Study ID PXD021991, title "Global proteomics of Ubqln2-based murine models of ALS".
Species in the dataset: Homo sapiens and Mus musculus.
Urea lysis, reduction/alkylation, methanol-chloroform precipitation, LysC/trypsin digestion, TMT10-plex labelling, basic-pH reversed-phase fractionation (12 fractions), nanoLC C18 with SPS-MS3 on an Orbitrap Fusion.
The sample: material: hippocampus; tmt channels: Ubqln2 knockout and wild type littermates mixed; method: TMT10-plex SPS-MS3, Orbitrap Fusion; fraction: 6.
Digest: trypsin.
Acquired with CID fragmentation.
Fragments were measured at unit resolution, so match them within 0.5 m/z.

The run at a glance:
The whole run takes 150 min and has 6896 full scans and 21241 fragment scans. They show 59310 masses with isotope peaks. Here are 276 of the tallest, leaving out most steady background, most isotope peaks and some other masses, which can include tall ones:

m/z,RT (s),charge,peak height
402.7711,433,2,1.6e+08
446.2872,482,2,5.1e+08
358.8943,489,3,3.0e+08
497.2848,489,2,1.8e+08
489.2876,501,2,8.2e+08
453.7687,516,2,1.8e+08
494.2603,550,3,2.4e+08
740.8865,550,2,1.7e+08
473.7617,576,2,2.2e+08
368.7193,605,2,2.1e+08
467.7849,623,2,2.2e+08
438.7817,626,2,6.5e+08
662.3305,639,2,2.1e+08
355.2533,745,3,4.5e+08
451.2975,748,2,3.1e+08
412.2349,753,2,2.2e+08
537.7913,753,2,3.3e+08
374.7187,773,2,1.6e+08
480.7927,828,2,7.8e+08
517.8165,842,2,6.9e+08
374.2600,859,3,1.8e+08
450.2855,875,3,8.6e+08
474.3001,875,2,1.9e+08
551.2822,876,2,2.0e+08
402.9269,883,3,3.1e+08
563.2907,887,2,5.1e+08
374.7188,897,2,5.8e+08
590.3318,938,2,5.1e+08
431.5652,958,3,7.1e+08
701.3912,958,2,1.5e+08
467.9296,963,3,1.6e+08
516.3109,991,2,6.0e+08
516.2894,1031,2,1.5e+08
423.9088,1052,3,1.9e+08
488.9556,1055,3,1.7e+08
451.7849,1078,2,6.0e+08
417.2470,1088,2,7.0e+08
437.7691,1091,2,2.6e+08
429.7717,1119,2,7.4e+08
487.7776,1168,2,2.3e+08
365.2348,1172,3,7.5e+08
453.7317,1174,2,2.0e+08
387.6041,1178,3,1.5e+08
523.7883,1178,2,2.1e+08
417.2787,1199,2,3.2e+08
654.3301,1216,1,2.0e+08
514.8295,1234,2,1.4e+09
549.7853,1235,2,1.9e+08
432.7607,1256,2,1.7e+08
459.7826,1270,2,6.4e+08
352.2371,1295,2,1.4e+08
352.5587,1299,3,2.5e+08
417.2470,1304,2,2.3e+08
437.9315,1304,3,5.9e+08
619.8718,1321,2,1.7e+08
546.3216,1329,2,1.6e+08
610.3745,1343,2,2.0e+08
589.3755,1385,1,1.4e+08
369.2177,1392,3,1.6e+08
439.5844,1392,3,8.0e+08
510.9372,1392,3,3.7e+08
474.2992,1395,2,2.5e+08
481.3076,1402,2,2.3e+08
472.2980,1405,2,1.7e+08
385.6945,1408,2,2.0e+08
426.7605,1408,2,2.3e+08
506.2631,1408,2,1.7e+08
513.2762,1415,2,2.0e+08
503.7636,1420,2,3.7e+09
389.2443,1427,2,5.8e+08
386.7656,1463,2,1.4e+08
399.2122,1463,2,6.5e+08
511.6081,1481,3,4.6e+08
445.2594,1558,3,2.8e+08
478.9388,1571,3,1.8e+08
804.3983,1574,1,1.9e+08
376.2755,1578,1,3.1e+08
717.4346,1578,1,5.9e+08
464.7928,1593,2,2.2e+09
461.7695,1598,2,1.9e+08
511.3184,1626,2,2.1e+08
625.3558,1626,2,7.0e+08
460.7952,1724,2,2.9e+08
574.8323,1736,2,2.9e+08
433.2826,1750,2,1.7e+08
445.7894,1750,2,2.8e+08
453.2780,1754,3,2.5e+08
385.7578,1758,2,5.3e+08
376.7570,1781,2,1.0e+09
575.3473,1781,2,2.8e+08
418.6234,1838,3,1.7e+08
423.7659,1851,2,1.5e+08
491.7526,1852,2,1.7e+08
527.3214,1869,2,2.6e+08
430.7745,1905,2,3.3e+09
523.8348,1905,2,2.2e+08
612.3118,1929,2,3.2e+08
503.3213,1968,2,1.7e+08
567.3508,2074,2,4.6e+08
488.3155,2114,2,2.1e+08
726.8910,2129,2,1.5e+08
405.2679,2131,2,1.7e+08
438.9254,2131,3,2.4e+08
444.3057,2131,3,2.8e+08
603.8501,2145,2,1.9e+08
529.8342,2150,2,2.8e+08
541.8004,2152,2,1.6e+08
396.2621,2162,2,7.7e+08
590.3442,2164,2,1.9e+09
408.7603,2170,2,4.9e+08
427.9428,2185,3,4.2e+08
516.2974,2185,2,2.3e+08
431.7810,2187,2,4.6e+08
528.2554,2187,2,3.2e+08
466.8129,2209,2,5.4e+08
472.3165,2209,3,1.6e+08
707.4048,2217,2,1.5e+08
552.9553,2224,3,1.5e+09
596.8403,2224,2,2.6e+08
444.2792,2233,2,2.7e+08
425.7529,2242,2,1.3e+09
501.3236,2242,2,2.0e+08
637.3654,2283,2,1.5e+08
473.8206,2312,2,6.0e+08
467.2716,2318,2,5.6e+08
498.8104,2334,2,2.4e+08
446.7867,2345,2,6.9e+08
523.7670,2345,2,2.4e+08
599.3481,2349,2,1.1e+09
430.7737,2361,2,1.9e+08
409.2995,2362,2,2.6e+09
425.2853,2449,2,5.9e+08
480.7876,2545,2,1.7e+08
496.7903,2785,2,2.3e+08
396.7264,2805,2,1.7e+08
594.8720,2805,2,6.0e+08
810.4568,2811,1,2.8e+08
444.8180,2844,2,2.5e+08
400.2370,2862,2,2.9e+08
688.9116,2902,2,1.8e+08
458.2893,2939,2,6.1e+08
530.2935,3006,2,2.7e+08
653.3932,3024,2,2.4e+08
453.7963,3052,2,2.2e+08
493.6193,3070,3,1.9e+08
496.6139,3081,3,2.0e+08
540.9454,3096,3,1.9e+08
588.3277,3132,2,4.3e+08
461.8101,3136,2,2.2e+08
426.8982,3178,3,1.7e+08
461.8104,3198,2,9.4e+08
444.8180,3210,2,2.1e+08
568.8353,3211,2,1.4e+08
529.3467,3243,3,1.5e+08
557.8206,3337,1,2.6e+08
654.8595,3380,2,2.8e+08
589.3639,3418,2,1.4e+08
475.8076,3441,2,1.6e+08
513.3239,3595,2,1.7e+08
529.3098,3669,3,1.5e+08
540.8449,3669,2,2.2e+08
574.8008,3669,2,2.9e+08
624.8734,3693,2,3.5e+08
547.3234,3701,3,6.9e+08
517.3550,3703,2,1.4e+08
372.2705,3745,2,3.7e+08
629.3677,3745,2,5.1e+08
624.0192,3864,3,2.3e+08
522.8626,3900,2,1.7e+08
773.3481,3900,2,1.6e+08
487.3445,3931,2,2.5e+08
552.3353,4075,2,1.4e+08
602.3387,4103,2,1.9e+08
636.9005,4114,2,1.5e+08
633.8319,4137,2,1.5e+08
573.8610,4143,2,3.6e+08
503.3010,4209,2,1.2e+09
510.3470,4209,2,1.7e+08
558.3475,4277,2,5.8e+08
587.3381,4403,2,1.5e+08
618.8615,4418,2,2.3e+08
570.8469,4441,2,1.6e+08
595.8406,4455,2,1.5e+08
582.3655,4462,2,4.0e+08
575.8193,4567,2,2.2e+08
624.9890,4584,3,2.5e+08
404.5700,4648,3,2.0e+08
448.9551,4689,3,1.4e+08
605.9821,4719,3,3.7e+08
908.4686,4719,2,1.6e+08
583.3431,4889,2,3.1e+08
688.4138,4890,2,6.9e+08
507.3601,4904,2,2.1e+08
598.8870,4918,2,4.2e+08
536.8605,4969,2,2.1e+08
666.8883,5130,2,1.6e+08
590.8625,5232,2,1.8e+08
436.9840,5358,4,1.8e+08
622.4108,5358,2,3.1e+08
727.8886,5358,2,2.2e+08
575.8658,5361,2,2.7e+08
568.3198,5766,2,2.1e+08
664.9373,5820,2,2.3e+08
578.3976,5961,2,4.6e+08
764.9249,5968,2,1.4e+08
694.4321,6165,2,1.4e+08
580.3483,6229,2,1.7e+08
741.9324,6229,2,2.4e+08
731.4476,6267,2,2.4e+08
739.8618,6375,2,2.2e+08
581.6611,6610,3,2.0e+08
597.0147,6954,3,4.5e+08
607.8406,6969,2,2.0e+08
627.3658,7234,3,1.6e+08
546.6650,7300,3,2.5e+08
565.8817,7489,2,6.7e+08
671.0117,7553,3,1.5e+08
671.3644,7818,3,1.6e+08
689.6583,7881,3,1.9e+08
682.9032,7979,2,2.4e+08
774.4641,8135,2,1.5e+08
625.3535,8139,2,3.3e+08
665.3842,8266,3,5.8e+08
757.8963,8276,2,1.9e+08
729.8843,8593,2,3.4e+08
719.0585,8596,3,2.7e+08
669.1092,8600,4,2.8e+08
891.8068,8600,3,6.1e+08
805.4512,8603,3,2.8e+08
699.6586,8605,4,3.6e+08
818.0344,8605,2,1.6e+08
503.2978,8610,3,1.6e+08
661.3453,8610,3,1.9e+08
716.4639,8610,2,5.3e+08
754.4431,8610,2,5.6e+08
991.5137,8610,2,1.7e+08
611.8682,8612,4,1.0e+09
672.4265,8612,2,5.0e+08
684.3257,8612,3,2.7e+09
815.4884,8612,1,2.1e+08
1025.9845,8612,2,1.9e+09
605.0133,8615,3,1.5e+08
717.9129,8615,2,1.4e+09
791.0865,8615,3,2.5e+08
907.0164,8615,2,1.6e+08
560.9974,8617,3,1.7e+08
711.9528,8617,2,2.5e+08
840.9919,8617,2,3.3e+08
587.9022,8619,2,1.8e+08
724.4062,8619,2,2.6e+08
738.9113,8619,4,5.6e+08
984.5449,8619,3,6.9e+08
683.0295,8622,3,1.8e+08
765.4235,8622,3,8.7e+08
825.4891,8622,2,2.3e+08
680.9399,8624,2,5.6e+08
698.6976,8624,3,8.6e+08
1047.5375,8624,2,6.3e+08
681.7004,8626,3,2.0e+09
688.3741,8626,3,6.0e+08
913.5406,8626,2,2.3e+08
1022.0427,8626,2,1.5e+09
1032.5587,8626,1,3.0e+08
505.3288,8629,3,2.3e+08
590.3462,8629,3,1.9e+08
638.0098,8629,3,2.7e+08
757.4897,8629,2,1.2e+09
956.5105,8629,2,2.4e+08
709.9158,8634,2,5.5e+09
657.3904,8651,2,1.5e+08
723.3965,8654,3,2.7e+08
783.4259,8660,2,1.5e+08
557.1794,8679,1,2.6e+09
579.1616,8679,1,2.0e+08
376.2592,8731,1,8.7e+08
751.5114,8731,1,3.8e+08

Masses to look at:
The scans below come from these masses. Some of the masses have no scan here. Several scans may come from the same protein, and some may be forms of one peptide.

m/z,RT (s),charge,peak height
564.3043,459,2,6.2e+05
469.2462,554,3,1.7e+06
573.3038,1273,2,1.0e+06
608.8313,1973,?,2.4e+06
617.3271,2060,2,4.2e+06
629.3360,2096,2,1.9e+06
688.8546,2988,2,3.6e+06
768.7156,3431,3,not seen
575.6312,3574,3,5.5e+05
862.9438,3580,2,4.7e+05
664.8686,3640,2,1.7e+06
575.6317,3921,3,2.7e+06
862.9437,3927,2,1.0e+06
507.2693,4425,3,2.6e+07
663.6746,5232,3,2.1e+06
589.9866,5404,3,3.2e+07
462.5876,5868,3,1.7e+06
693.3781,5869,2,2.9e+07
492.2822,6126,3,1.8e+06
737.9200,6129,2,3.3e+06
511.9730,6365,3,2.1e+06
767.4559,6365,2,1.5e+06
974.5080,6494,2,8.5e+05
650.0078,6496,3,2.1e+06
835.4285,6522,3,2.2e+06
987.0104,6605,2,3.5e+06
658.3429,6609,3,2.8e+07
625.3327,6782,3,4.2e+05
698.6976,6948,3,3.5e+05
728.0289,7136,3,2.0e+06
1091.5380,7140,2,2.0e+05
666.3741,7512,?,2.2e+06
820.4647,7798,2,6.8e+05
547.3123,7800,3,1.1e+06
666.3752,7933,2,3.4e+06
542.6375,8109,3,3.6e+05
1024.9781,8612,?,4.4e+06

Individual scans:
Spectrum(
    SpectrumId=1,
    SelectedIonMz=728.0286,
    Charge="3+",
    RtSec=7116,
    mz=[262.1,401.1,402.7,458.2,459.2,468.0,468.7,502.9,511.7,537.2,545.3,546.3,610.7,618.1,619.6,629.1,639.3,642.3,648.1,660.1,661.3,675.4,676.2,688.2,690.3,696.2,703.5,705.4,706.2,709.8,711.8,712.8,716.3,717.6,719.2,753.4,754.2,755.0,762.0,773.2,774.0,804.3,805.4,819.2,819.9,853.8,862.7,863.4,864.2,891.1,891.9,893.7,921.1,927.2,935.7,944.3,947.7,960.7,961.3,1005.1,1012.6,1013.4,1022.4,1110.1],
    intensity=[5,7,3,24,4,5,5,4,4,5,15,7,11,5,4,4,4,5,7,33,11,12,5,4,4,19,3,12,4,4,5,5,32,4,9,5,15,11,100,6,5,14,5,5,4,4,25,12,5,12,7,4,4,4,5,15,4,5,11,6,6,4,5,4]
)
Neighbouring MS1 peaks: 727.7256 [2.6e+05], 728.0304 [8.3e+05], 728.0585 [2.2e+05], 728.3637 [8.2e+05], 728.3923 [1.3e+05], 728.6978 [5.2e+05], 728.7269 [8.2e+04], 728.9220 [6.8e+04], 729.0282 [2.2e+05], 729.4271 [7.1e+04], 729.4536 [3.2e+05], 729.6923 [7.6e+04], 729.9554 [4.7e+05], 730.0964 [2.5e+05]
Marked peaks:
- 262.1: y2
- 458.2: y4
- 545.3: y5
- 660.1: y6
- 773.2: y7
- 944.3: y9
- 537.2: y10²⁺
- 618.1: b4
- 804.3: b6
- 1022.4: b8
- 762.0: b13²⁺
- 862.7: b15²⁺
- 961.3: b17²⁺
- 642.3: y6-H2O
- 610.7: b10-H2O²⁺
- 696.2: b12-H2O²⁺
- 705.4: b12²⁺ or b5
- 459.2: y4 13C
- 805.4: b6 13C
Possible sequences:
1. (+229.16)-GSMISVMSSEGNIDSPVSR: almost certain
Protein: Neurofibromin (Nf1, Q04690)

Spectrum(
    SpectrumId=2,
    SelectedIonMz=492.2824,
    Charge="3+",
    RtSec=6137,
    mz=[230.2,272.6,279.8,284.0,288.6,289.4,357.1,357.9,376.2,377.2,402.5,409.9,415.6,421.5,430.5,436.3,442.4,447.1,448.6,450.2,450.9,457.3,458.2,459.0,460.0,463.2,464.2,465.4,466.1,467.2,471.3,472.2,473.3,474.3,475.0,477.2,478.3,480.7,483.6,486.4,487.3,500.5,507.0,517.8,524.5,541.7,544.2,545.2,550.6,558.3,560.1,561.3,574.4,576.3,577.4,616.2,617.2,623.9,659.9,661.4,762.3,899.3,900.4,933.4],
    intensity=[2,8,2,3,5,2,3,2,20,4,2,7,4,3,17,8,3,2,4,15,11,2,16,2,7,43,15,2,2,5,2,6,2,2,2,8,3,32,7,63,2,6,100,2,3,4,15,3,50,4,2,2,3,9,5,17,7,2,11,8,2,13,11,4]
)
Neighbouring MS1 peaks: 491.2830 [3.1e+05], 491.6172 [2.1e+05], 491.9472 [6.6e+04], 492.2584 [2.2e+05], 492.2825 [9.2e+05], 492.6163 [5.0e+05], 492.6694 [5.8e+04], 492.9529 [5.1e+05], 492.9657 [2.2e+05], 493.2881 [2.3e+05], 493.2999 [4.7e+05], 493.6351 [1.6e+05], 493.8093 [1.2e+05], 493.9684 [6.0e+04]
Marked peaks:
- 376.2: y1
- 463.2: y2
- 576.3: y3
- 288.6: y3²⁺
- 762.3: y4
- 430.5: y5²⁺
- 616.2: b4
- 357.1: b5²⁺
- 899.3: b6
- 450.2: b6²⁺
- 507.0: b7²⁺
- 550.6: b8²⁺
- 558.3: y3-H2O
- 486.4: p-H2O³⁺
- 377.2: y1 13C
- 464.2: y2 13C
- 577.4: y3 13C
- 617.2: b4 13C
Possible sequences:
1. (+229.16)-DAEAPWLSK(+229.16): highly likely
2. (+229.16)-SWDSLPPSK(+229.16): less likely
More than one sequence is compatible with the scan.

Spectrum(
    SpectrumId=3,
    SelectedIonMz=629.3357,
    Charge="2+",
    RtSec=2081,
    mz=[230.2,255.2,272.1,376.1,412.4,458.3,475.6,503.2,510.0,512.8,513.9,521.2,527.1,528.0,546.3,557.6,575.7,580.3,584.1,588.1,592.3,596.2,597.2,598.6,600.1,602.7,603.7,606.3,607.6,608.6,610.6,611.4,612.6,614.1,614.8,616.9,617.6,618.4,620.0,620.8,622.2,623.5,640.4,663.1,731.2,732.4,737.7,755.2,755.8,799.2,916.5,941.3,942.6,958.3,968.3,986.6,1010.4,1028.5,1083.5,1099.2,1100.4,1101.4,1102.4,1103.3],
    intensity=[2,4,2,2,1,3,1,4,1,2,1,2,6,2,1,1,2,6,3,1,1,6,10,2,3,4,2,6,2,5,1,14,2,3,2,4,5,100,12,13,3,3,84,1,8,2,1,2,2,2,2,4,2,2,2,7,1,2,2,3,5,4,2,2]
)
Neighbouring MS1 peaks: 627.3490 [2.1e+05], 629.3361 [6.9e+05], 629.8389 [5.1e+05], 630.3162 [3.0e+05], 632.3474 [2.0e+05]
Marked peaks:
- 640.4: y6
- 941.3: y9
- 503.2: b3
- 618.4: b4
- 731.2: b5
- 986.6: b8
- 1083.5: b9
- 600.1: b4-H2O
- 968.3: b8-H2O
- 620.0: p-H2O²⁺
Possible sequences:
1. (+229.16)-SGEDLPSAPR: almost certain
Protein: Neurofascin (Nfasc, Q810U3)

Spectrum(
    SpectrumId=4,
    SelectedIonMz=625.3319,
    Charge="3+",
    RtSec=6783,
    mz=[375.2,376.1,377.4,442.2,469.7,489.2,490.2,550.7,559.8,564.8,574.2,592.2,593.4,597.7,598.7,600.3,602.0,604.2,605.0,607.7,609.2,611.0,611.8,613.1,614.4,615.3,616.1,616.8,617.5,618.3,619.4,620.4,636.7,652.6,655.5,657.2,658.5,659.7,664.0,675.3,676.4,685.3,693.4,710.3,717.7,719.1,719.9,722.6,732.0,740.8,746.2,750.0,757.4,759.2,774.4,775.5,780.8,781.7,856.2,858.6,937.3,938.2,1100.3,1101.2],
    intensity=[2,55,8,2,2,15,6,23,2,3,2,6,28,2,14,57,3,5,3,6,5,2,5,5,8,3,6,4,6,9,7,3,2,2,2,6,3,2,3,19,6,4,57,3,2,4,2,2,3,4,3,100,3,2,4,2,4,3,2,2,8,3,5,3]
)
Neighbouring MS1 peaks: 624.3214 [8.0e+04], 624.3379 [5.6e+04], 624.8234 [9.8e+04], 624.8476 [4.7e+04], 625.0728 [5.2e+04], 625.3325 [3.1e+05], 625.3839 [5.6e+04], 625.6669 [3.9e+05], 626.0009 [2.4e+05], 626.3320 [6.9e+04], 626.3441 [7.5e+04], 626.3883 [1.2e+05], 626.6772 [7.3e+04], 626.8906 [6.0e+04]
Marked peaks:
- 376.1: y1
- 489.2: y2
- 618.3: y3
- 675.3: y4
- 774.4: y5
- 937.3: b6
- 550.7: b7²⁺
- 600.3: b8²⁺
- 693.4: b10²⁺
- 750.0: b11²⁺
- 676.4: y4 13C
- 775.5: y5 13C
- 938.2: b6 13C
Possible sequences:
1. (+229.16)-METQSMYVGELK(+229.16): almost certain
Protein: TNF receptor-associated factor 6 (Traf6, P70196)

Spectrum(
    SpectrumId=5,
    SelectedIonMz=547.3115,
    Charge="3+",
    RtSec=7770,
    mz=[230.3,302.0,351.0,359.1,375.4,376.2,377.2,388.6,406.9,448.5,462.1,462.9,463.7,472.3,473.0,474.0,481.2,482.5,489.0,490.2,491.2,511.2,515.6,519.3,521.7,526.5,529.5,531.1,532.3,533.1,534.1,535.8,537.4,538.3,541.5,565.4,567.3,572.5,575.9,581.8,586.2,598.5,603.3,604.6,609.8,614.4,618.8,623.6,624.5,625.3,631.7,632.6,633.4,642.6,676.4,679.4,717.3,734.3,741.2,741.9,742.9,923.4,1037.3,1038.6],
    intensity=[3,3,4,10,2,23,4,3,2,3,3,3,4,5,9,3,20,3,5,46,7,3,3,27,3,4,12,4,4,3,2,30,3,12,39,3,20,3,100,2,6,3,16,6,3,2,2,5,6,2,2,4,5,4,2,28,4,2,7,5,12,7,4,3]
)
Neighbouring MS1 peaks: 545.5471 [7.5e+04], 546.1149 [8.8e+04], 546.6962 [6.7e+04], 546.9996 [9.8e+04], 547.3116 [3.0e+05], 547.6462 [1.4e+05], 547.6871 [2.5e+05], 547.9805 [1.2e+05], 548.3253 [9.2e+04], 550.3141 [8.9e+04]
Marked peaks:
- 376.2: y1
- 490.2: y2
- 603.3: y3
- 717.3: y4
- 481.2: y6²⁺
- 598.5: y8²⁺
- 532.3: b3
- 679.4: b4
- 923.4: b6
- 519.3: b7²⁺
- 575.9: b8²⁺
- 359.1: y1-NH3 or y4²⁺
- 567.3: b8-H2O²⁺ or b8-NH3²⁺
- 541.5: p-H2O³⁺
- 377.2: y1 13C
- 491.2: y2 13C
Possible sequences:
1. (+229.16)-QSSFPFNLNK(+229.16): almost certain
Protein: Serine/threonine-protein phosphatase 2A 56 kDa regulatory subunit (Ppp2r5d, Q7TNL5)

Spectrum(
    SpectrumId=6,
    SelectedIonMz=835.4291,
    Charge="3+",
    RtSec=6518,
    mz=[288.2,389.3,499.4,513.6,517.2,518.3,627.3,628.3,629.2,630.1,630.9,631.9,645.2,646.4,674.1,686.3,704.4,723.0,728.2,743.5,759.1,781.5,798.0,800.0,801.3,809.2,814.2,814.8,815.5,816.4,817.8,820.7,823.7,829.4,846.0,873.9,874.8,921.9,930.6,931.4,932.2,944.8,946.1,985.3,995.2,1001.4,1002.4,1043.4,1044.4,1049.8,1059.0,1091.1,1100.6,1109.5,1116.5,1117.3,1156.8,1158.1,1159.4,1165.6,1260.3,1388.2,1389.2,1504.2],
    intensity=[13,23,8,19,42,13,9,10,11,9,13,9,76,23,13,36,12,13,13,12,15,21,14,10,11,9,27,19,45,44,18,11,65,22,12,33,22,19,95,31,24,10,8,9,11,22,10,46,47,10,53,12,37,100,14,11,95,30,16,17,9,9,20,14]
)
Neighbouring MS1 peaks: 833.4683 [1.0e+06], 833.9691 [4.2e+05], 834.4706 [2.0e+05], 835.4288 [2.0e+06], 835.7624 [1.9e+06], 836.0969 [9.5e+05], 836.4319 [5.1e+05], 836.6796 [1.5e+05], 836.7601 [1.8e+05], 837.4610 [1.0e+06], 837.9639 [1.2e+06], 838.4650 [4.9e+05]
Marked peaks:
- 288.2: y2
- 389.3: y3
- 517.2: y4
- 645.2: y5
- 815.5: y7
- 1001.4: y9
- 1116.5: y10
- 674.1: y12²⁺
- 1043.4: b7
- 873.9: b14²⁺
- 1059.0: b17²⁺
- 1109.5: b18²⁺
- 1165.6: b19²⁺
- 627.3: y5-H2O
- 628.3: y5-NH3
- 743.5: b11-H2O²⁺
- 1156.8: b19-H2O²⁺
- 930.6: b15²⁺ or b6
- 518.3: y4 13C
- 646.4: y5 13C
- 1002.4: y9 13C
- 1117.3: y10 13C
Possible sequences:
1. (+229.16)-LQEQTTLDTEDGEGLQQTLR: almost certain
Protein: Rootletin (Crocc, Q8CJ40)

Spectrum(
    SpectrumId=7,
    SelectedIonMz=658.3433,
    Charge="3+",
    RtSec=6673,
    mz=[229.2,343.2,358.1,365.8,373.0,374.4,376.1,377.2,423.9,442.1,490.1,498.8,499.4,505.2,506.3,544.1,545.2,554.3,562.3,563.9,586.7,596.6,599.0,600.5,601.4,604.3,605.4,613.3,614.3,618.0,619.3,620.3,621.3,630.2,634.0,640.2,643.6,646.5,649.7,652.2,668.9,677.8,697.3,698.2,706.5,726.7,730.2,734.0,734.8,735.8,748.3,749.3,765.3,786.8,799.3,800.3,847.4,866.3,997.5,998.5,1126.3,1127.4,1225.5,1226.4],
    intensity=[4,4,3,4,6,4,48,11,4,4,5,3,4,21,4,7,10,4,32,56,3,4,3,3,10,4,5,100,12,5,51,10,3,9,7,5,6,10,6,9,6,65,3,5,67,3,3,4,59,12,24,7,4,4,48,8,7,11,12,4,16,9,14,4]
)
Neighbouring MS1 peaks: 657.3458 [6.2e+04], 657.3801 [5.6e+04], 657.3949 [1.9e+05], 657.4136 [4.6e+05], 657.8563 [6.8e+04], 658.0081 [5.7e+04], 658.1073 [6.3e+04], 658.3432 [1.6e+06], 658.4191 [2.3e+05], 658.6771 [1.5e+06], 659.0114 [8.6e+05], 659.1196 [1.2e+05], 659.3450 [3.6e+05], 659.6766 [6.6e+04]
Marked peaks:
- 376.1: y1
- 505.2: y2
- 562.3: y3
- 619.3: y4
- 748.3: y5
- 847.4: y6
- 554.3: y8²⁺
- 343.2: b1
- 442.1: b2
- 765.3: b4
- 866.3: b5
- 997.5: b6
- 1126.3: b7
- 563.9: b7²⁺
- 1225.5: b8
- 613.3: b8²⁺
- 677.8: b9²⁺
- 706.5: b10²⁺
- 734.8: b11²⁺
- 799.3: b12²⁺
- 544.1: y3-H2O
- 730.2: y5-H2O
- 697.3: b10-H2O²⁺
- 545.2: y3-NH3 or y8-H2O²⁺
- 652.2: p-H2O³⁺
- 377.2: y1 13C
- 506.3: y2 13C
- 620.3: y4 13C
- 749.3: y5 13C
- 998.5: b6 13C
- 1127.4: b7 13C
- 1226.4: b8 13C
Possible sequences:
1. (+229.16)-IVYC(+57.02)TMEVEGGEK(+229.16): almost certain
Protein: Calcium-dependent secretion activator 1 (Cadps, Q80TJ1) (or a close relative)

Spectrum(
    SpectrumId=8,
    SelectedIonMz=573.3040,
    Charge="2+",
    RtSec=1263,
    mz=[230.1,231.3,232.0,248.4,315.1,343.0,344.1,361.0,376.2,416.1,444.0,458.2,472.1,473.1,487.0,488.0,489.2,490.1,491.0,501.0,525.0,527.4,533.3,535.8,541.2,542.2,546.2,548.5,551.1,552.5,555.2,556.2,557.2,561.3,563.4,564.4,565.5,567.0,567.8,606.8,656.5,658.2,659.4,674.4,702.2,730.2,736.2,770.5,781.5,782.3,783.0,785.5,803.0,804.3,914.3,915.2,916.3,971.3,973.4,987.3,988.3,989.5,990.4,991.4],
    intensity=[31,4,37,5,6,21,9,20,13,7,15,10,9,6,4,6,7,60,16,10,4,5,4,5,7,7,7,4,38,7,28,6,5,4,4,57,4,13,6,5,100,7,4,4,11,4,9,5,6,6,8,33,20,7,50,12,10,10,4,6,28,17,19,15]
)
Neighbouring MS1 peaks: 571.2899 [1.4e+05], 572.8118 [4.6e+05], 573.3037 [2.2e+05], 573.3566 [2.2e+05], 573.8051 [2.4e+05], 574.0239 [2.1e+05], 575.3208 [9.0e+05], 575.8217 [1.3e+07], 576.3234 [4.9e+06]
Marked peaks:
- 232.0: y2
- 361.0: y3
- 490.1: y4
- 702.2: y6
- 803.0: y7
- 343.0: b1
- 444.0: b2
- 541.2: b3
- 914.3: b6
- 971.3: b7
- 472.1: y4-H2O
- 315.1: a1
- 416.1: a2
- 564.4: p-H2O²⁺
- 491.0: y4 13C
- 915.2: b6 13C
Possible sequences:
1. (+229.16)-ITPDEEGR: almost certain
Protein: Tyrosine-protein phosphatase non-receptor type 3 (Ptpn3, A2ALK8)

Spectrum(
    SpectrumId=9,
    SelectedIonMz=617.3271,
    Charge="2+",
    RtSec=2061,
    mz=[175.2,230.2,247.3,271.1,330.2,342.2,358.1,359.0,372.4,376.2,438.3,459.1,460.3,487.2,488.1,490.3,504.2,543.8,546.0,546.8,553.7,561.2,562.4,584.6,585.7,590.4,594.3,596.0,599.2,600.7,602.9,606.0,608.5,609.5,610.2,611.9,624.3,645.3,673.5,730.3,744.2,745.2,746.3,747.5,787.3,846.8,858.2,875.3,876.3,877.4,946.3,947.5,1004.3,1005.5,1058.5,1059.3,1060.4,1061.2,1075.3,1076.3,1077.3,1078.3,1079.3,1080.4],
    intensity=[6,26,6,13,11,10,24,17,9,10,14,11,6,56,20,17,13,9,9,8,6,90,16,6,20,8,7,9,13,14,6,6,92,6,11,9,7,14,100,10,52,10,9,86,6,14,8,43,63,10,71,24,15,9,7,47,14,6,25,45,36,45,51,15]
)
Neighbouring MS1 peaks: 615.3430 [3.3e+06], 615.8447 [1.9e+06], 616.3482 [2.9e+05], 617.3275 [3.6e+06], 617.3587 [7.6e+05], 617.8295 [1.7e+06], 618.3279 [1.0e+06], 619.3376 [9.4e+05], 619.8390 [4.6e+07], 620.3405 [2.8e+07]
Marked peaks:
- 561.2: y5
- 876.3: y8
- 358.1: b1
- 487.2: b2
- 744.2: b5
- 875.3: b6
- 946.3: b7
- 1059.3: b8
- 271.1: y2-NH3
- 330.2: a1
- 459.1: a2
- 858.2: b6-NH3 or y8-H2O
- 608.5: p-H2O²⁺
- 488.1: b2 13C
- 745.2: b5 13C
- 877.4: y8 13C
- 1060.4: b8 13C
Possible sequences:
1. (+229.16)-QEGEAMALR: almost certain
Protein: Rootletin (Crocc, Q8CJ40)

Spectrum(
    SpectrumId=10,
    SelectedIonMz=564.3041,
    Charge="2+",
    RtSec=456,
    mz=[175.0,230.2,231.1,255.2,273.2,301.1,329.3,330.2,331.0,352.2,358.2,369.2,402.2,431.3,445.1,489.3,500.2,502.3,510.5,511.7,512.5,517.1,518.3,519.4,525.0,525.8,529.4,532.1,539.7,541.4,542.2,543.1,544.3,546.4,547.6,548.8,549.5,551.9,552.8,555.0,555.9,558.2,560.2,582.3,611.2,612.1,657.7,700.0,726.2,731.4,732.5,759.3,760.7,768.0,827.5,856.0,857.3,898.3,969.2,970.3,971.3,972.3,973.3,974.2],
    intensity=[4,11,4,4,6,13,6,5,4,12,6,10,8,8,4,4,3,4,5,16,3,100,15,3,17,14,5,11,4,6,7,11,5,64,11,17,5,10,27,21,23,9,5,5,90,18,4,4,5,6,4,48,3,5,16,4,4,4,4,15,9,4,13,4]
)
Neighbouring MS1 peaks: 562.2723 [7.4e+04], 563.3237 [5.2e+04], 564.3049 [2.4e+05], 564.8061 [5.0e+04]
Marked peaks:
- 175.0: y1
- 369.2: y3
- 611.2: y6
- 726.2: y7
- 827.5: y8
- 301.1: b1
- 402.2: b2
- 517.1: b3
- 759.3: b6
- 255.2: y2-NH3
- 352.2: y3-NH3
- 273.2: a1
- 489.3: a3
- 518.3: b3 13C
- 612.1: y6 13C
Possible sequences:
1. (+229.16)-ATDGGQPPR: almost certain
Protein: Protocadherin-9 (PCDH9, Q9HC56, Homo sapiens)

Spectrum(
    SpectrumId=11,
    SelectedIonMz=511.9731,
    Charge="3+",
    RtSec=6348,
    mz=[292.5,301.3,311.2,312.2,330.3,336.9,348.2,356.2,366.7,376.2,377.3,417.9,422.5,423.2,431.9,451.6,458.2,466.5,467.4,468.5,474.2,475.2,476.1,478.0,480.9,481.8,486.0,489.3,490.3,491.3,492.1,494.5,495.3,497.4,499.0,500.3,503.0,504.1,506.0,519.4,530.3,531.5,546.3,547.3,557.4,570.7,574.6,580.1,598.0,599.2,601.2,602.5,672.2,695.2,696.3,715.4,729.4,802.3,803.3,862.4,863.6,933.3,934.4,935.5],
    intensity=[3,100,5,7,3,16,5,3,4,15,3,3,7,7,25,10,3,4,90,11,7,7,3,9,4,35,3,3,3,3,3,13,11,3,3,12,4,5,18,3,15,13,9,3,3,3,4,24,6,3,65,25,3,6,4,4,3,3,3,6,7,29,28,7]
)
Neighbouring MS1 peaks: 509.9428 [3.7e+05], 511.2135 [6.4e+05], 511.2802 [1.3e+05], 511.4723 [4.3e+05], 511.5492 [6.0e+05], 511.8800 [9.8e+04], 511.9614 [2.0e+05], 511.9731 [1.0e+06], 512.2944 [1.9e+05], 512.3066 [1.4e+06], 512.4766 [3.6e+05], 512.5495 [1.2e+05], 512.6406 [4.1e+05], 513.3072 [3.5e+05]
Marked peaks:
- 376.2: y1
- 601.2: y3
- 301.3: y3²⁺
- 672.2: y4
- 336.9: y4²⁺
- 715.4: b5
- 862.4: b6
- 431.9: b6²⁺
- 933.3: b7
- 467.4: b7²⁺
- 580.1: b9²⁺
- 506.0: p-H2O³⁺
- 377.3: y1 13C
Possible sequences:
1. (+229.16)-SPLSTFAPQK(+229.16): highly likely
Protein: Protocadherin-9 (PCDH9, Q9HC56, Homo sapiens)

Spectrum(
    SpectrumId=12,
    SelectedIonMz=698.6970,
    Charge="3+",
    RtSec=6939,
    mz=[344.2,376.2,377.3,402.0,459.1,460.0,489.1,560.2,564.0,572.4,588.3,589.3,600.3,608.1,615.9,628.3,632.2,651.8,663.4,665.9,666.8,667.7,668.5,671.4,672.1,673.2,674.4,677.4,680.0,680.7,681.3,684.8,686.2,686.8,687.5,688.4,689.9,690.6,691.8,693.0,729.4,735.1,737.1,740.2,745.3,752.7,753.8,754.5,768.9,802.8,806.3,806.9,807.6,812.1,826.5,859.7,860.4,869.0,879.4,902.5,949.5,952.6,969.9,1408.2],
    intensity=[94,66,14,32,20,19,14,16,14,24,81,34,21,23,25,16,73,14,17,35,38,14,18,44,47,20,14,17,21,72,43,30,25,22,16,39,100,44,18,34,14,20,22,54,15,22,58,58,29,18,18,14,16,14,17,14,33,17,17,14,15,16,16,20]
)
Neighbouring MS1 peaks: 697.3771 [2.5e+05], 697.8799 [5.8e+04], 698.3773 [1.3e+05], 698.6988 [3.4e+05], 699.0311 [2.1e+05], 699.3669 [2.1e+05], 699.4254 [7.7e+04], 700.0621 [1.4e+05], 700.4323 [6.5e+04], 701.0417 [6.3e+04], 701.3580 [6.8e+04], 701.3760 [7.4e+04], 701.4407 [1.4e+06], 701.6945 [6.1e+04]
Marked peaks:
- 376.2: y1
- 588.3: y3
- 344.2: b4²⁺
- 402.0: b5²⁺
- 459.1: b6²⁺
- 615.9: b9²⁺
- 680.7: b10²⁺
- 753.8: b11²⁺
- 802.8: b12²⁺
- 859.7: b13²⁺
- 671.4: b10-H2O²⁺
- 572.4: b8²⁺ or b3
- 693.0: p-H2O³⁺
- 377.3: y1 13C
Possible sequences:
1. (+229.16)-DRAN(+0.98)DDLLSEFPDK(+229.16): more likely than not
Protein: Disks large homolog 4 (Dlg4, Q62108), if the peptide is right

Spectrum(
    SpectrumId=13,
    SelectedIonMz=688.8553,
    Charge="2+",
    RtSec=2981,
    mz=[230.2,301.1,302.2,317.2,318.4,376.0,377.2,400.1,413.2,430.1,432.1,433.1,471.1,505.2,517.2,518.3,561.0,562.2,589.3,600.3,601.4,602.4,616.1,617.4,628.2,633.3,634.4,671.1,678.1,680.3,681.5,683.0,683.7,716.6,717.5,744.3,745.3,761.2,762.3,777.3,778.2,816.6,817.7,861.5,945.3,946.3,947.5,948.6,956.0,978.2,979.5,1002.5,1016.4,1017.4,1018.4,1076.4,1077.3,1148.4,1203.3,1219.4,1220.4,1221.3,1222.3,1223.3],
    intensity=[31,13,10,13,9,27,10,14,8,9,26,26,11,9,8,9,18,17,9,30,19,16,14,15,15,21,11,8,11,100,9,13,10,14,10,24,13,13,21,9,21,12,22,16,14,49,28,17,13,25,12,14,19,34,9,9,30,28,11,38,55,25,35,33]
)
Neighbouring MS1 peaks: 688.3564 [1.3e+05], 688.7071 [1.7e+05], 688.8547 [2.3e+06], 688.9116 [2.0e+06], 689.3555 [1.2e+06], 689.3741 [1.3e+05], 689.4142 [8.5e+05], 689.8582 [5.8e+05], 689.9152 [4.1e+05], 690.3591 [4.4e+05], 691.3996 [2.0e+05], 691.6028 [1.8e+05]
Marked peaks:
- 432.1: y3
- 561.0: y4
- 777.3: y6
- 1076.4: y9
- 301.1: b1
- 400.1: b2
- 471.1: b3
- 600.3: b4
- 945.3: b7
- 1016.4: b8
Possible sequences:
1. (+229.16)-AVAESEEAWR: almost certain
Protein: Rootletin (Crocc, Q8CJ40)

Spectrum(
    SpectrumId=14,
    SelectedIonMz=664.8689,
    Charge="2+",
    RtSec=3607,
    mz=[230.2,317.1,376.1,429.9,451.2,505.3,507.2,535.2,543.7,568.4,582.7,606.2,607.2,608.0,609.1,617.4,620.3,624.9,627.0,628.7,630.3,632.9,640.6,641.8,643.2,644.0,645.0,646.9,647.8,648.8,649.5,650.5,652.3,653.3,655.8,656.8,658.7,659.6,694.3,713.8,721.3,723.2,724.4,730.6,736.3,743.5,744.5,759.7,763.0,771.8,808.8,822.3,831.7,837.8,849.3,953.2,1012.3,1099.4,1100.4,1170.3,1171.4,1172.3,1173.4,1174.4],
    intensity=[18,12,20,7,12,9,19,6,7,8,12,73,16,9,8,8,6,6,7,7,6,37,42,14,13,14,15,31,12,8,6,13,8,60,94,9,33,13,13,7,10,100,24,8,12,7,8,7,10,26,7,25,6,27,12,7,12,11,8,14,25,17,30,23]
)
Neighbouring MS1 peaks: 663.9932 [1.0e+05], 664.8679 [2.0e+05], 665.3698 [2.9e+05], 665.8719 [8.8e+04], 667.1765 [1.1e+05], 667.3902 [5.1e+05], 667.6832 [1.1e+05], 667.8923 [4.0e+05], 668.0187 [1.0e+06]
Marked peaks:
- 376.1: y1
- 507.2: y2
- 606.2: y3
- 721.3: y4
- 849.3: y5
- 1012.3: y6
- 317.1: b1
- 723.2: b4
- 822.3: b5
- 953.2: b6
- 655.8: p-H2O²⁺
- 607.2: y3 13C
Possible sequences:
1. (+229.16)-SYQDVMK(+229.16): almost certain
Protein: Protein spire homolog 1 (Spire1, Q52KF3)

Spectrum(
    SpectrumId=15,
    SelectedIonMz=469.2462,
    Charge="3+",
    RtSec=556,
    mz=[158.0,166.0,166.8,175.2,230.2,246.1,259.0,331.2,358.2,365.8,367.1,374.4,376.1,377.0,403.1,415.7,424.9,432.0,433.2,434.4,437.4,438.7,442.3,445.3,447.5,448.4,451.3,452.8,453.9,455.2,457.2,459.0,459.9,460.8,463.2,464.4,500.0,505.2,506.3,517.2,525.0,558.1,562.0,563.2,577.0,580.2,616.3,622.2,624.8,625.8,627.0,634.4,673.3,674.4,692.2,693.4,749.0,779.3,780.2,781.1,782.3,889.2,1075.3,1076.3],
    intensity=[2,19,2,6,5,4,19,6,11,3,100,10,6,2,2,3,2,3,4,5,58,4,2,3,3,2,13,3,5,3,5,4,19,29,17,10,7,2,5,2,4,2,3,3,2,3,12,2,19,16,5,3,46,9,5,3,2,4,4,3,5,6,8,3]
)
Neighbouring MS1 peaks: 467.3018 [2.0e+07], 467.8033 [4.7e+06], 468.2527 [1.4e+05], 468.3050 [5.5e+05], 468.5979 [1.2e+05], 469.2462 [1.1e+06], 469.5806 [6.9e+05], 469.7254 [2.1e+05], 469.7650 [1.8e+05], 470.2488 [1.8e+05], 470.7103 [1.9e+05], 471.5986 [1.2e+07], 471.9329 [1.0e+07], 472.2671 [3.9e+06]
Marked peaks:
- 175.2: y1
- 331.2: y2
- 166.0: y2²⁺
- 517.2: y4
- 259.0: y4²⁺
- 367.1: y6²⁺
- 424.9: y7²⁺
- 525.0: y9²⁺
- 358.2: b1
- 673.3: b4
- 445.3: b6²⁺
- 616.3: b9²⁺
- 459.9: y3 or y8-NH3²⁺
- 463.2: p-H2O³⁺
- 674.4: b4 13C
Possible sequences:
1. (+229.16)-QLSDSEGERR: almost certain
Protein: Rootletin (Crocc, Q8CJ40)

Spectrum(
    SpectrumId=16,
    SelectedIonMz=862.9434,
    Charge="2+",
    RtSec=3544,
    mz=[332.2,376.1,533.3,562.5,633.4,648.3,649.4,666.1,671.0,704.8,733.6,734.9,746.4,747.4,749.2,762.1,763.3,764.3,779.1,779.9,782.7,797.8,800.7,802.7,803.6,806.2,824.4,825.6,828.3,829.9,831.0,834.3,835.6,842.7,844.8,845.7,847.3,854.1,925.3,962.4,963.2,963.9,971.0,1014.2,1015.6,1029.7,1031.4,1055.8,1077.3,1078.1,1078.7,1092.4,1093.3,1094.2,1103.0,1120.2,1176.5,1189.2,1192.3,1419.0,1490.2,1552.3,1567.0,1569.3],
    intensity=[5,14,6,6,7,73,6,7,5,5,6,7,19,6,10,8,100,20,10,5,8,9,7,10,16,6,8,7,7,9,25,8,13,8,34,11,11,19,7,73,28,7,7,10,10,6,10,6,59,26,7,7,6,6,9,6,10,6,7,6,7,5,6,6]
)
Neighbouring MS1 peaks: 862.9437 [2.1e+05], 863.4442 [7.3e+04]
Marked peaks:
- 376.1: y1
- 633.4: y4
- 746.4: y5
- 962.4: y7
- 1077.3: y8
- 533.3: b3
- 648.3: b4
- 763.3: b5
- 1092.4: b8
- 854.1: p-H2O²⁺
- 649.4: b4 13C
- 747.4: y5 13C
- 764.3: b5 13C
- 963.2: y7 13C
Possible sequences:
1. (+229.16)-TAMDN(+0.98)SEIAGEK(+229.16): almost certain
Protein: MICOS complex subunit Mic60 (Immt, Q8CAQ8)

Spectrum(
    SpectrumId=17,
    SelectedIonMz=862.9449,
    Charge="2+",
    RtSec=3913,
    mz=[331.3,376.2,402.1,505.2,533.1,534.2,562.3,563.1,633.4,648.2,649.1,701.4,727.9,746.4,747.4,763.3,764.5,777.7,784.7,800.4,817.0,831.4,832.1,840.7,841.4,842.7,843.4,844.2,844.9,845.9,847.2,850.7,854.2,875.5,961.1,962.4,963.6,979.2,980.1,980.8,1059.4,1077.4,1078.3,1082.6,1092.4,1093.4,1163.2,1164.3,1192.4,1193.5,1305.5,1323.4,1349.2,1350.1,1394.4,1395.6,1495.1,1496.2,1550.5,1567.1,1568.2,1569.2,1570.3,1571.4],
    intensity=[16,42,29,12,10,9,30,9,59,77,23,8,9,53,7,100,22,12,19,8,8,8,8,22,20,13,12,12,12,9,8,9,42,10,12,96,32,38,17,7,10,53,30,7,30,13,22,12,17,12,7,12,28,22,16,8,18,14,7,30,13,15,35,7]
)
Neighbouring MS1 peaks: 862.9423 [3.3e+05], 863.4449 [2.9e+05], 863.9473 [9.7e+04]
Same precursor as scan 16, but 6 min later. The peaks in common include that scan's b4, b5, b8, y1, y4, y5, y7 and y8.
Marked peaks:
- 376.2: y1
- 562.3: y3
- 633.4: y4
- 746.4: y5
- 875.5: y6
- 962.4: y7
- 1077.4: y8
- 1192.4: y9
- 1323.4: y10
- 1394.4: y11
- 331.3: b1
- 402.1: b2
- 533.1: b3
- 648.2: b4
- 763.3: b5
- 979.2: b7
- 1092.4: b8
- 1059.4: y8-H2O
- 1305.5: y10-H2O
- 832.1: b6-H2O
- 505.2: y2 or a3
- 854.2: p-H2O²⁺
- 649.1: b4 13C
- 747.4: y5 13C
- 980.1: b7 13C
- 1078.3: y8 13C
- 1093.4: b8 13C
- 1193.5: y9 13C
- 1395.6: y11 13C
Possible sequences:
1. (+229.16)-TAMDN(+0.98)SEIAGEK(+229.16): almost certain
Protein: MICOS complex subunit Mic60 (Immt, Q8CAQ8)

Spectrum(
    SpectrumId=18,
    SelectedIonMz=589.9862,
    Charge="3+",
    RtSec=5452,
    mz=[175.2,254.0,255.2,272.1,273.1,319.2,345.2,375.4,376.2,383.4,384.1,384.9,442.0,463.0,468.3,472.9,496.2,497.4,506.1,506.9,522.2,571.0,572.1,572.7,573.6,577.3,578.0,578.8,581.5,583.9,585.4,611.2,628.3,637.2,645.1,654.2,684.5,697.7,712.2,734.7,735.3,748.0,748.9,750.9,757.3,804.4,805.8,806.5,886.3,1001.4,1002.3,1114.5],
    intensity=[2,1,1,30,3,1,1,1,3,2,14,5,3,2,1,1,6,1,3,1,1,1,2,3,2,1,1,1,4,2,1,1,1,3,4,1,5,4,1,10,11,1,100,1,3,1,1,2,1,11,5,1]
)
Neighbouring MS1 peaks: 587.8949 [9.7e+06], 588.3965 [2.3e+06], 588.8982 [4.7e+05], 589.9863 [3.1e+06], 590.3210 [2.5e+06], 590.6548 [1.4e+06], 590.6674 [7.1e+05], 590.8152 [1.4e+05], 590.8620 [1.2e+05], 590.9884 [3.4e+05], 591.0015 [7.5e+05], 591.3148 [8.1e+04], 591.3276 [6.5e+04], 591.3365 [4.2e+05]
Marked peaks:
- 272.1: y2
- 442.0: y7²⁺
- 506.1: y8²⁺
- 757.3: b5
- 1001.4: b7
- 684.5: b10²⁺
- 748.9: b11²⁺
- 637.2: y5-NH3
- 384.1: y6²⁺ or y3-NH3
- 583.9: p-H2O³⁺
- 1002.3: b7 13C
Possible sequences:
1. (+229.16)-DLLGEEDIPREPR: almost certain
Protein: Disks large homolog 4 (Dlg4, Q62108)

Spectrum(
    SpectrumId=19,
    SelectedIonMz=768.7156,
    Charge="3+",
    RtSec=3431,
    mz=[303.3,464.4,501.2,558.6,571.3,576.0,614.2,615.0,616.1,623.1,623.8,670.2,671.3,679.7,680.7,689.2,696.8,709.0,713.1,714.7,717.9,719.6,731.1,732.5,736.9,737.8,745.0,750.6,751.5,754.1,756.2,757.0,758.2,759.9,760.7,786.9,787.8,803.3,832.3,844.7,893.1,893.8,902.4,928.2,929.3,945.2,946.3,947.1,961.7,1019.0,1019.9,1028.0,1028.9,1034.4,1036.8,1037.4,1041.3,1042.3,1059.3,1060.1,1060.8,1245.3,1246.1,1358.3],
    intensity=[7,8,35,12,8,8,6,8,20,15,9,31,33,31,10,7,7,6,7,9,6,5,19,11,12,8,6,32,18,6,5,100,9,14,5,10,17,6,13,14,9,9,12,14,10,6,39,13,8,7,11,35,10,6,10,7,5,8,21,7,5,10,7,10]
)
Marked peaks:
- 501.2: y5
- 616.1: y6
- 731.1: y7
- 832.3: y8
- 946.3: y9
- 571.3: b3
- 670.2: b4
- 757.0: b5
- 945.2: b7
- 558.6: b9²⁺
- 679.7: b11²⁺
- 736.9: b12²⁺
- 787.8: b13²⁺
- 844.7: b14²⁺
- 902.4: b15²⁺
- 1036.8: b18²⁺
- 713.1: y7-H2O
- 1028.0: b18-H2O²⁺
- 623.1: y12²⁺ or b10²⁺
- 928.2: y9-H2O or b7-NH3
- 1042.3: b8-NH3 or y10-NH3
- 1059.3: y10 or b8
- 1245.3: y12 or b10
- 947.1: y9 13C
Possible sequences:
1. (+229.16)-NQVVSSTNGELNTDDPTAGR: almost certain
Protein: Casein kinase I isoform gamma-3 (Csnk1g3, Q8C4X2)

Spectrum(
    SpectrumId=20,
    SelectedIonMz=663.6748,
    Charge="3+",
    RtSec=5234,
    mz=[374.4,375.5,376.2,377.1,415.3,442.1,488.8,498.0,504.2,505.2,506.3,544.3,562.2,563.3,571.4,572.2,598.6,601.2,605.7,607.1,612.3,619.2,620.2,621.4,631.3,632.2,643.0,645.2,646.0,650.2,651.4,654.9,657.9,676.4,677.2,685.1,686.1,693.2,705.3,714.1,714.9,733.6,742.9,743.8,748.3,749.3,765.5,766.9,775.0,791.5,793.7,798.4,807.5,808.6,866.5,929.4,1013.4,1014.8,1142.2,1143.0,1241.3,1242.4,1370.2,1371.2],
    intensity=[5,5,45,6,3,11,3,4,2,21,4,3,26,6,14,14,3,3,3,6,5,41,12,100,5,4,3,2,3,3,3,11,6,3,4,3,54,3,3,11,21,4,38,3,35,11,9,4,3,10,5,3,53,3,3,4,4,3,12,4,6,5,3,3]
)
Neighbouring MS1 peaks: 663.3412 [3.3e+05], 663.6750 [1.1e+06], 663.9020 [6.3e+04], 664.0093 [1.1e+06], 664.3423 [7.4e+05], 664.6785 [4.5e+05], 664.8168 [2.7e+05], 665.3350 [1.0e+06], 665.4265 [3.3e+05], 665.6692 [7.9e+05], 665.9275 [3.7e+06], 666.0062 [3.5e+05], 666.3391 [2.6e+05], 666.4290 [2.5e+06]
Relative to scan 7, this peptide measures about 15.99 Da heavier. Shared peaks include scan 7's b2, y1, y2, y4 and y5. Shifted by that mass, divided by the ion's charge: that scan's b6 to 1013.4, b7 to 1142.2, b7²⁺ to 572.2, b8²⁺ to 621.4, b9²⁺ to 686.1.
Marked peaks:
- 376.2: y1
- 505.2: y2
- 619.2: y4
- 748.3: y5
- 488.8: y7²⁺
- 442.1: b2
- 1013.4: b6
- 1142.2: b7
- 572.2: b7²⁺
- 621.4: b8²⁺
- 686.1: b9²⁺
- 714.1: b10²⁺
- 742.9: b11²⁺
- 807.5: b12²⁺
- 601.2: y4-H2O
- 562.2: y3 or y8²⁺
- 377.1: y1 13C
- 506.3: y2 13C
- 620.2: y4 13C
- 749.3: y5 13C
Possible sequences:
1. (+229.16)-IVYC(+57.02)TM(+15.99)EVEGGEK(+229.16): almost certain
Protein: Calcium-dependent secretion activator 1 (Cadps, Q80TJ1) (or a close relative)

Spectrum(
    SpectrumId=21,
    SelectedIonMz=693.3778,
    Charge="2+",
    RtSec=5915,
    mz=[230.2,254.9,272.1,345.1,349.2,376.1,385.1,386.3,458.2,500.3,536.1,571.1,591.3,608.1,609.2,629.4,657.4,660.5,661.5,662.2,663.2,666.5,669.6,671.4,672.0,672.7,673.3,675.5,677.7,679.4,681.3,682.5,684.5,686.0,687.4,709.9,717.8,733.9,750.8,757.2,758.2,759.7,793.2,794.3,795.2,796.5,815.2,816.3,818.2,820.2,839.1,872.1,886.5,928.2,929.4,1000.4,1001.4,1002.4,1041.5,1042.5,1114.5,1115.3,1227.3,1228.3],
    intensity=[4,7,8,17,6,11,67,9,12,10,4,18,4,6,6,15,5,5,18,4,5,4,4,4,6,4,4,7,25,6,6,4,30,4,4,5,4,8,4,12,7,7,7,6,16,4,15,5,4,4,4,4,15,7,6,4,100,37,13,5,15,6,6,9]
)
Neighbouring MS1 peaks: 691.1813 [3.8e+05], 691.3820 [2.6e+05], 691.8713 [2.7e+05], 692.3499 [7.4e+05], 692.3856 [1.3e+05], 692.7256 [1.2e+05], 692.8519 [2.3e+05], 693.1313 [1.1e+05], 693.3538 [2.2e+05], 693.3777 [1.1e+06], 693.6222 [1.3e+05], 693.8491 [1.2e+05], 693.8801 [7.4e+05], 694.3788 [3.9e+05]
Relative to scan 18, the neutral mass is about 382.20 Da lighter. Recurring here: that scan's b5, b7 and y2.
Marked peaks:
- 272.1: y2
- 385.1: y3
- 500.3: y4
- 629.4: y5
- 815.2: y7
- 1041.5: y9
- 345.1: b1
- 458.2: b2
- 571.1: b3
- 757.2: b5
- 886.5: b6
- 1001.4: b7
- 1114.5: b8
- 684.5: p-H2O²⁺
- 386.3: y3 13C
- 816.3: y7 13C
- 1002.4: b7 13C
- 1042.5: y9 13C
Possible sequences:
1. (+229.16)-DLLGEEDIPR: almost certain
Protein: Disks large homolog 4 (Dlg4, Q62108)

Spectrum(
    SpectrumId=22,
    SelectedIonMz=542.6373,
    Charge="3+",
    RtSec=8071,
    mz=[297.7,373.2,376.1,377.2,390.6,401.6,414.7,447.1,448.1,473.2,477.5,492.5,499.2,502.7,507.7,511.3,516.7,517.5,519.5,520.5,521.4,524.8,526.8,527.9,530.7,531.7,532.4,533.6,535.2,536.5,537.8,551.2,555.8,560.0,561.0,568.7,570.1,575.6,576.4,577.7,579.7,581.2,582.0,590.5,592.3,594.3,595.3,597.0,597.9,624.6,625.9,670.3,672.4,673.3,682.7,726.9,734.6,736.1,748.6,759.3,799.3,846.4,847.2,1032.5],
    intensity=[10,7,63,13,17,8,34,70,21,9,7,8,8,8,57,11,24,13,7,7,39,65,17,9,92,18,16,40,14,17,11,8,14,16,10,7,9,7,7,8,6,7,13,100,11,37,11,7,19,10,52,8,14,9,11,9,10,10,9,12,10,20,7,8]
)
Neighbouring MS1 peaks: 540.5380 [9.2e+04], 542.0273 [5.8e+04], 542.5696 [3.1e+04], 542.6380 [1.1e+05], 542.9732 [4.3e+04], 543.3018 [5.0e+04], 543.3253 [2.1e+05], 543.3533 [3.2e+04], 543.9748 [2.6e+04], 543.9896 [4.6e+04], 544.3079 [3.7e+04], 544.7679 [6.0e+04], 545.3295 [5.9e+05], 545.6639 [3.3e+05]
Marked peaks:
- 376.1: y1
- 447.1: y2
- 594.3: y3
- 297.7: y3²⁺
- 390.6: y4²⁺
- 672.4: b4
- 759.3: b5
- 846.4: b6
- 1032.5: b7
- 516.7: b7²⁺
- 590.5: b8²⁺
- 625.9: b9²⁺
- 576.4: y3-H2O
- 414.7: b6-H2O²⁺
- 507.7: b7-H2O²⁺
- 581.2: b8-H2O²⁺
- 536.5: p-H2O³⁺
- 377.2: y1 13C
- 448.1: y2 13C
- 595.3: y3 13C
- 847.2: b6 13C
Possible sequences:
1. (+229.16)-ETVLSSWM(+15.99)AK(+229.16): almost certain
Protein: Calcium-dependent secretion activator 1 (Cadps, Q80TJ1)

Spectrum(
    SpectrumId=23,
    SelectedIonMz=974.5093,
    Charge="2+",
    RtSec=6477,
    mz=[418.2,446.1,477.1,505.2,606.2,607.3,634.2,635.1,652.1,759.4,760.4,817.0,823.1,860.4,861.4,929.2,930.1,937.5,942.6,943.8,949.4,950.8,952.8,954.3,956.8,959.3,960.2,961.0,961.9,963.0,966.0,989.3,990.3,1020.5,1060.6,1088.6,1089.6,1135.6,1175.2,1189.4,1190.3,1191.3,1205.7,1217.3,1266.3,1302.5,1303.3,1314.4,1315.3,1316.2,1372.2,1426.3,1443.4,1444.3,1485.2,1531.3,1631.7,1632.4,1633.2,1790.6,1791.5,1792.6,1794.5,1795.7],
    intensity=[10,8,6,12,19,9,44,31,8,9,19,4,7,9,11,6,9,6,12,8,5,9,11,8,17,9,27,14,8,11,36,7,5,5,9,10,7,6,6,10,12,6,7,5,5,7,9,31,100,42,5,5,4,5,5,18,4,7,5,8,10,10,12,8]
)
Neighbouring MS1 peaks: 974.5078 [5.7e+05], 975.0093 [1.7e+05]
Marked peaks:
- 446.1: y4
- 759.4: y7
- 1088.6: y10
- 1631.7: y15
- 418.2: b2
- 505.2: b3
- 634.2: b4
- 860.4: b6
- 989.3: b7
- 1060.6: b8
- 1189.4: b9
- 1302.5: b10
- 477.1: a3
- 606.2: a4
- 990.3: b7 13C
- 1089.6: y10 13C
Possible sequences:
1. (+229.16)-STSEPEEAELSLSLAR: almost certain
Protein: LysM and putative peptidoglycan-binding domain-containing protein 2 (Lysmd2, Q9D7V2)

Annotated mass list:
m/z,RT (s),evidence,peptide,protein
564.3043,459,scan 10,(+229.16)-ATDGGQPPR,PCDH9
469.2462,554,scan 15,(+229.16)-QLSDSEGERR,Crocc
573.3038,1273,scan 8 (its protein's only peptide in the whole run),(+229.16)-ITPDEEGR,Ptpn3 (rests on one peptide)
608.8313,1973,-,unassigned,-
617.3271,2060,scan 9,(+229.16)-QEGEAMALR,Crocc
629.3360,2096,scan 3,(+229.16)-SGEDLPSAPR,Nfasc
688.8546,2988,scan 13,(+229.16)-AVAESEEAWR,Crocc
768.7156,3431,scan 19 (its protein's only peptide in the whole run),(+229.16)-NQVVSSTNGELNTDDPTAGR,Csnk1g3 (rests on one peptide)
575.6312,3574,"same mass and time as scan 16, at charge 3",(+229.16)-TAMDN(+0.98)SEIAGEK(+229.16),Immt
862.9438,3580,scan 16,(+229.16)-TAMDN(+0.98)SEIAGEK(+229.16),Immt
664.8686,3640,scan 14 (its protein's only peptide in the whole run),(+229.16)-SYQDVMK(+229.16),Spire1 (rests on one peptide)
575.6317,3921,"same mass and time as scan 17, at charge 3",(+229.16)-TAMDN(+0.98)SEIAGEK(+229.16),Immt
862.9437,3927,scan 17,(+229.16)-TAMDN(+0.98)SEIAGEK(+229.16),Immt
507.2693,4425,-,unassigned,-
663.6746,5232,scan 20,(+229.16)-IVYC(+57.02)TM(+15.99)EVEGGEK(+229.16),Cadps (or a close relative)
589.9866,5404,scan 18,(+229.16)-DLLGEEDIPREPR,Dlg4
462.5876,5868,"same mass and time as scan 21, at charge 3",(+229.16)-DLLGEEDIPR,Dlg4
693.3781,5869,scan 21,(+229.16)-DLLGEEDIPR,Dlg4
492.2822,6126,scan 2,(+229.16)-DAEAPWLSK(+229.16),-
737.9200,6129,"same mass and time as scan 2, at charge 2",(+229.16)-DAEAPWLSK(+229.16),-
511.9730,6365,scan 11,(+229.16)-SPLSTFAPQK(+229.16),PCDH9
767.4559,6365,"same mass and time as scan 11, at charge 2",(+229.16)-SPLSTFAPQK(+229.16),PCDH9
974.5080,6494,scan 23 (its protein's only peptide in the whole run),(+229.16)-STSEPEEAELSLSLAR,Lysmd2 (rests on one peptide)
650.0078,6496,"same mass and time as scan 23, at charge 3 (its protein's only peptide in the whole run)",(+229.16)-STSEPEEAELSLSLAR,Lysmd2 (rests on one peptide)
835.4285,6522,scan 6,(+229.16)-LQEQTTLDTEDGEGLQQTLR,Crocc
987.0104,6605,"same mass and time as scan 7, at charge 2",(+229.16)-IVYC(+57.02)TMEVEGGEK(+229.16),Cadps (or a close relative)
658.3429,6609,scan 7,(+229.16)-IVYC(+57.02)TMEVEGGEK(+229.16),Cadps (or a close relative)
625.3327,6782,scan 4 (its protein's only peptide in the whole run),(+229.16)-METQSMYVGELK(+229.16),Traf6 (rests on one peptide)
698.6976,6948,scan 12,(+229.16)-DRAN(+0.98)DDLLSEFPDK(+229.16) (uncertain),"Dlg4, if the peptide is right"
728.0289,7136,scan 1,(+229.16)-GSMISVMSSEGNIDSPVSR,Nf1
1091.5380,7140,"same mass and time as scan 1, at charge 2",(+229.16)-GSMISVMSSEGNIDSPVSR,Nf1
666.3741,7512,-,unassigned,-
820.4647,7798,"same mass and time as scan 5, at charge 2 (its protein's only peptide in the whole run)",(+229.16)-QSSFPFNLNK(+229.16),Ppp2r5d (rests on one peptide)
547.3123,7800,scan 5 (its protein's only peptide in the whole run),(+229.16)-QSSFPFNLNK(+229.16),Ppp2r5d (rests on one peptide)
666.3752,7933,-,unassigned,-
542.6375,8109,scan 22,(+229.16)-ETVLSSWM(+15.99)AK(+229.16),Cadps
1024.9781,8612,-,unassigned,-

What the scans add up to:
- Scans 6, 9, 13 and 15: 4 peptides of Rootletin (Crocc, Q8CJ40). These scans cover residues 437-456, 556-565, 1552-1561 and 1816-1824 of its 2009 residues.
- Scans 7, 20 and 22: 2 peptides of Calcium-dependent secretion activator 1 (Cadps, Q80TJ1). These scans cover residues 229-238 and 416-428 of its 1355 residues. 1 of the peptides could also come from a close relative.
- Scans 10 and 11: 2 peptides of Protocadherin-9 (PCDH9, Q9HC56, Homo sapiens). These scans cover residues 647-655 and 1156-1165 of its 1237 residues.
- Scans 18 and 21: 2 peptides of Disks large homolog 4 (Dlg4, Q62108). These scans cover residues 300-312 of its 724 residues. Scan 12 may belong here too.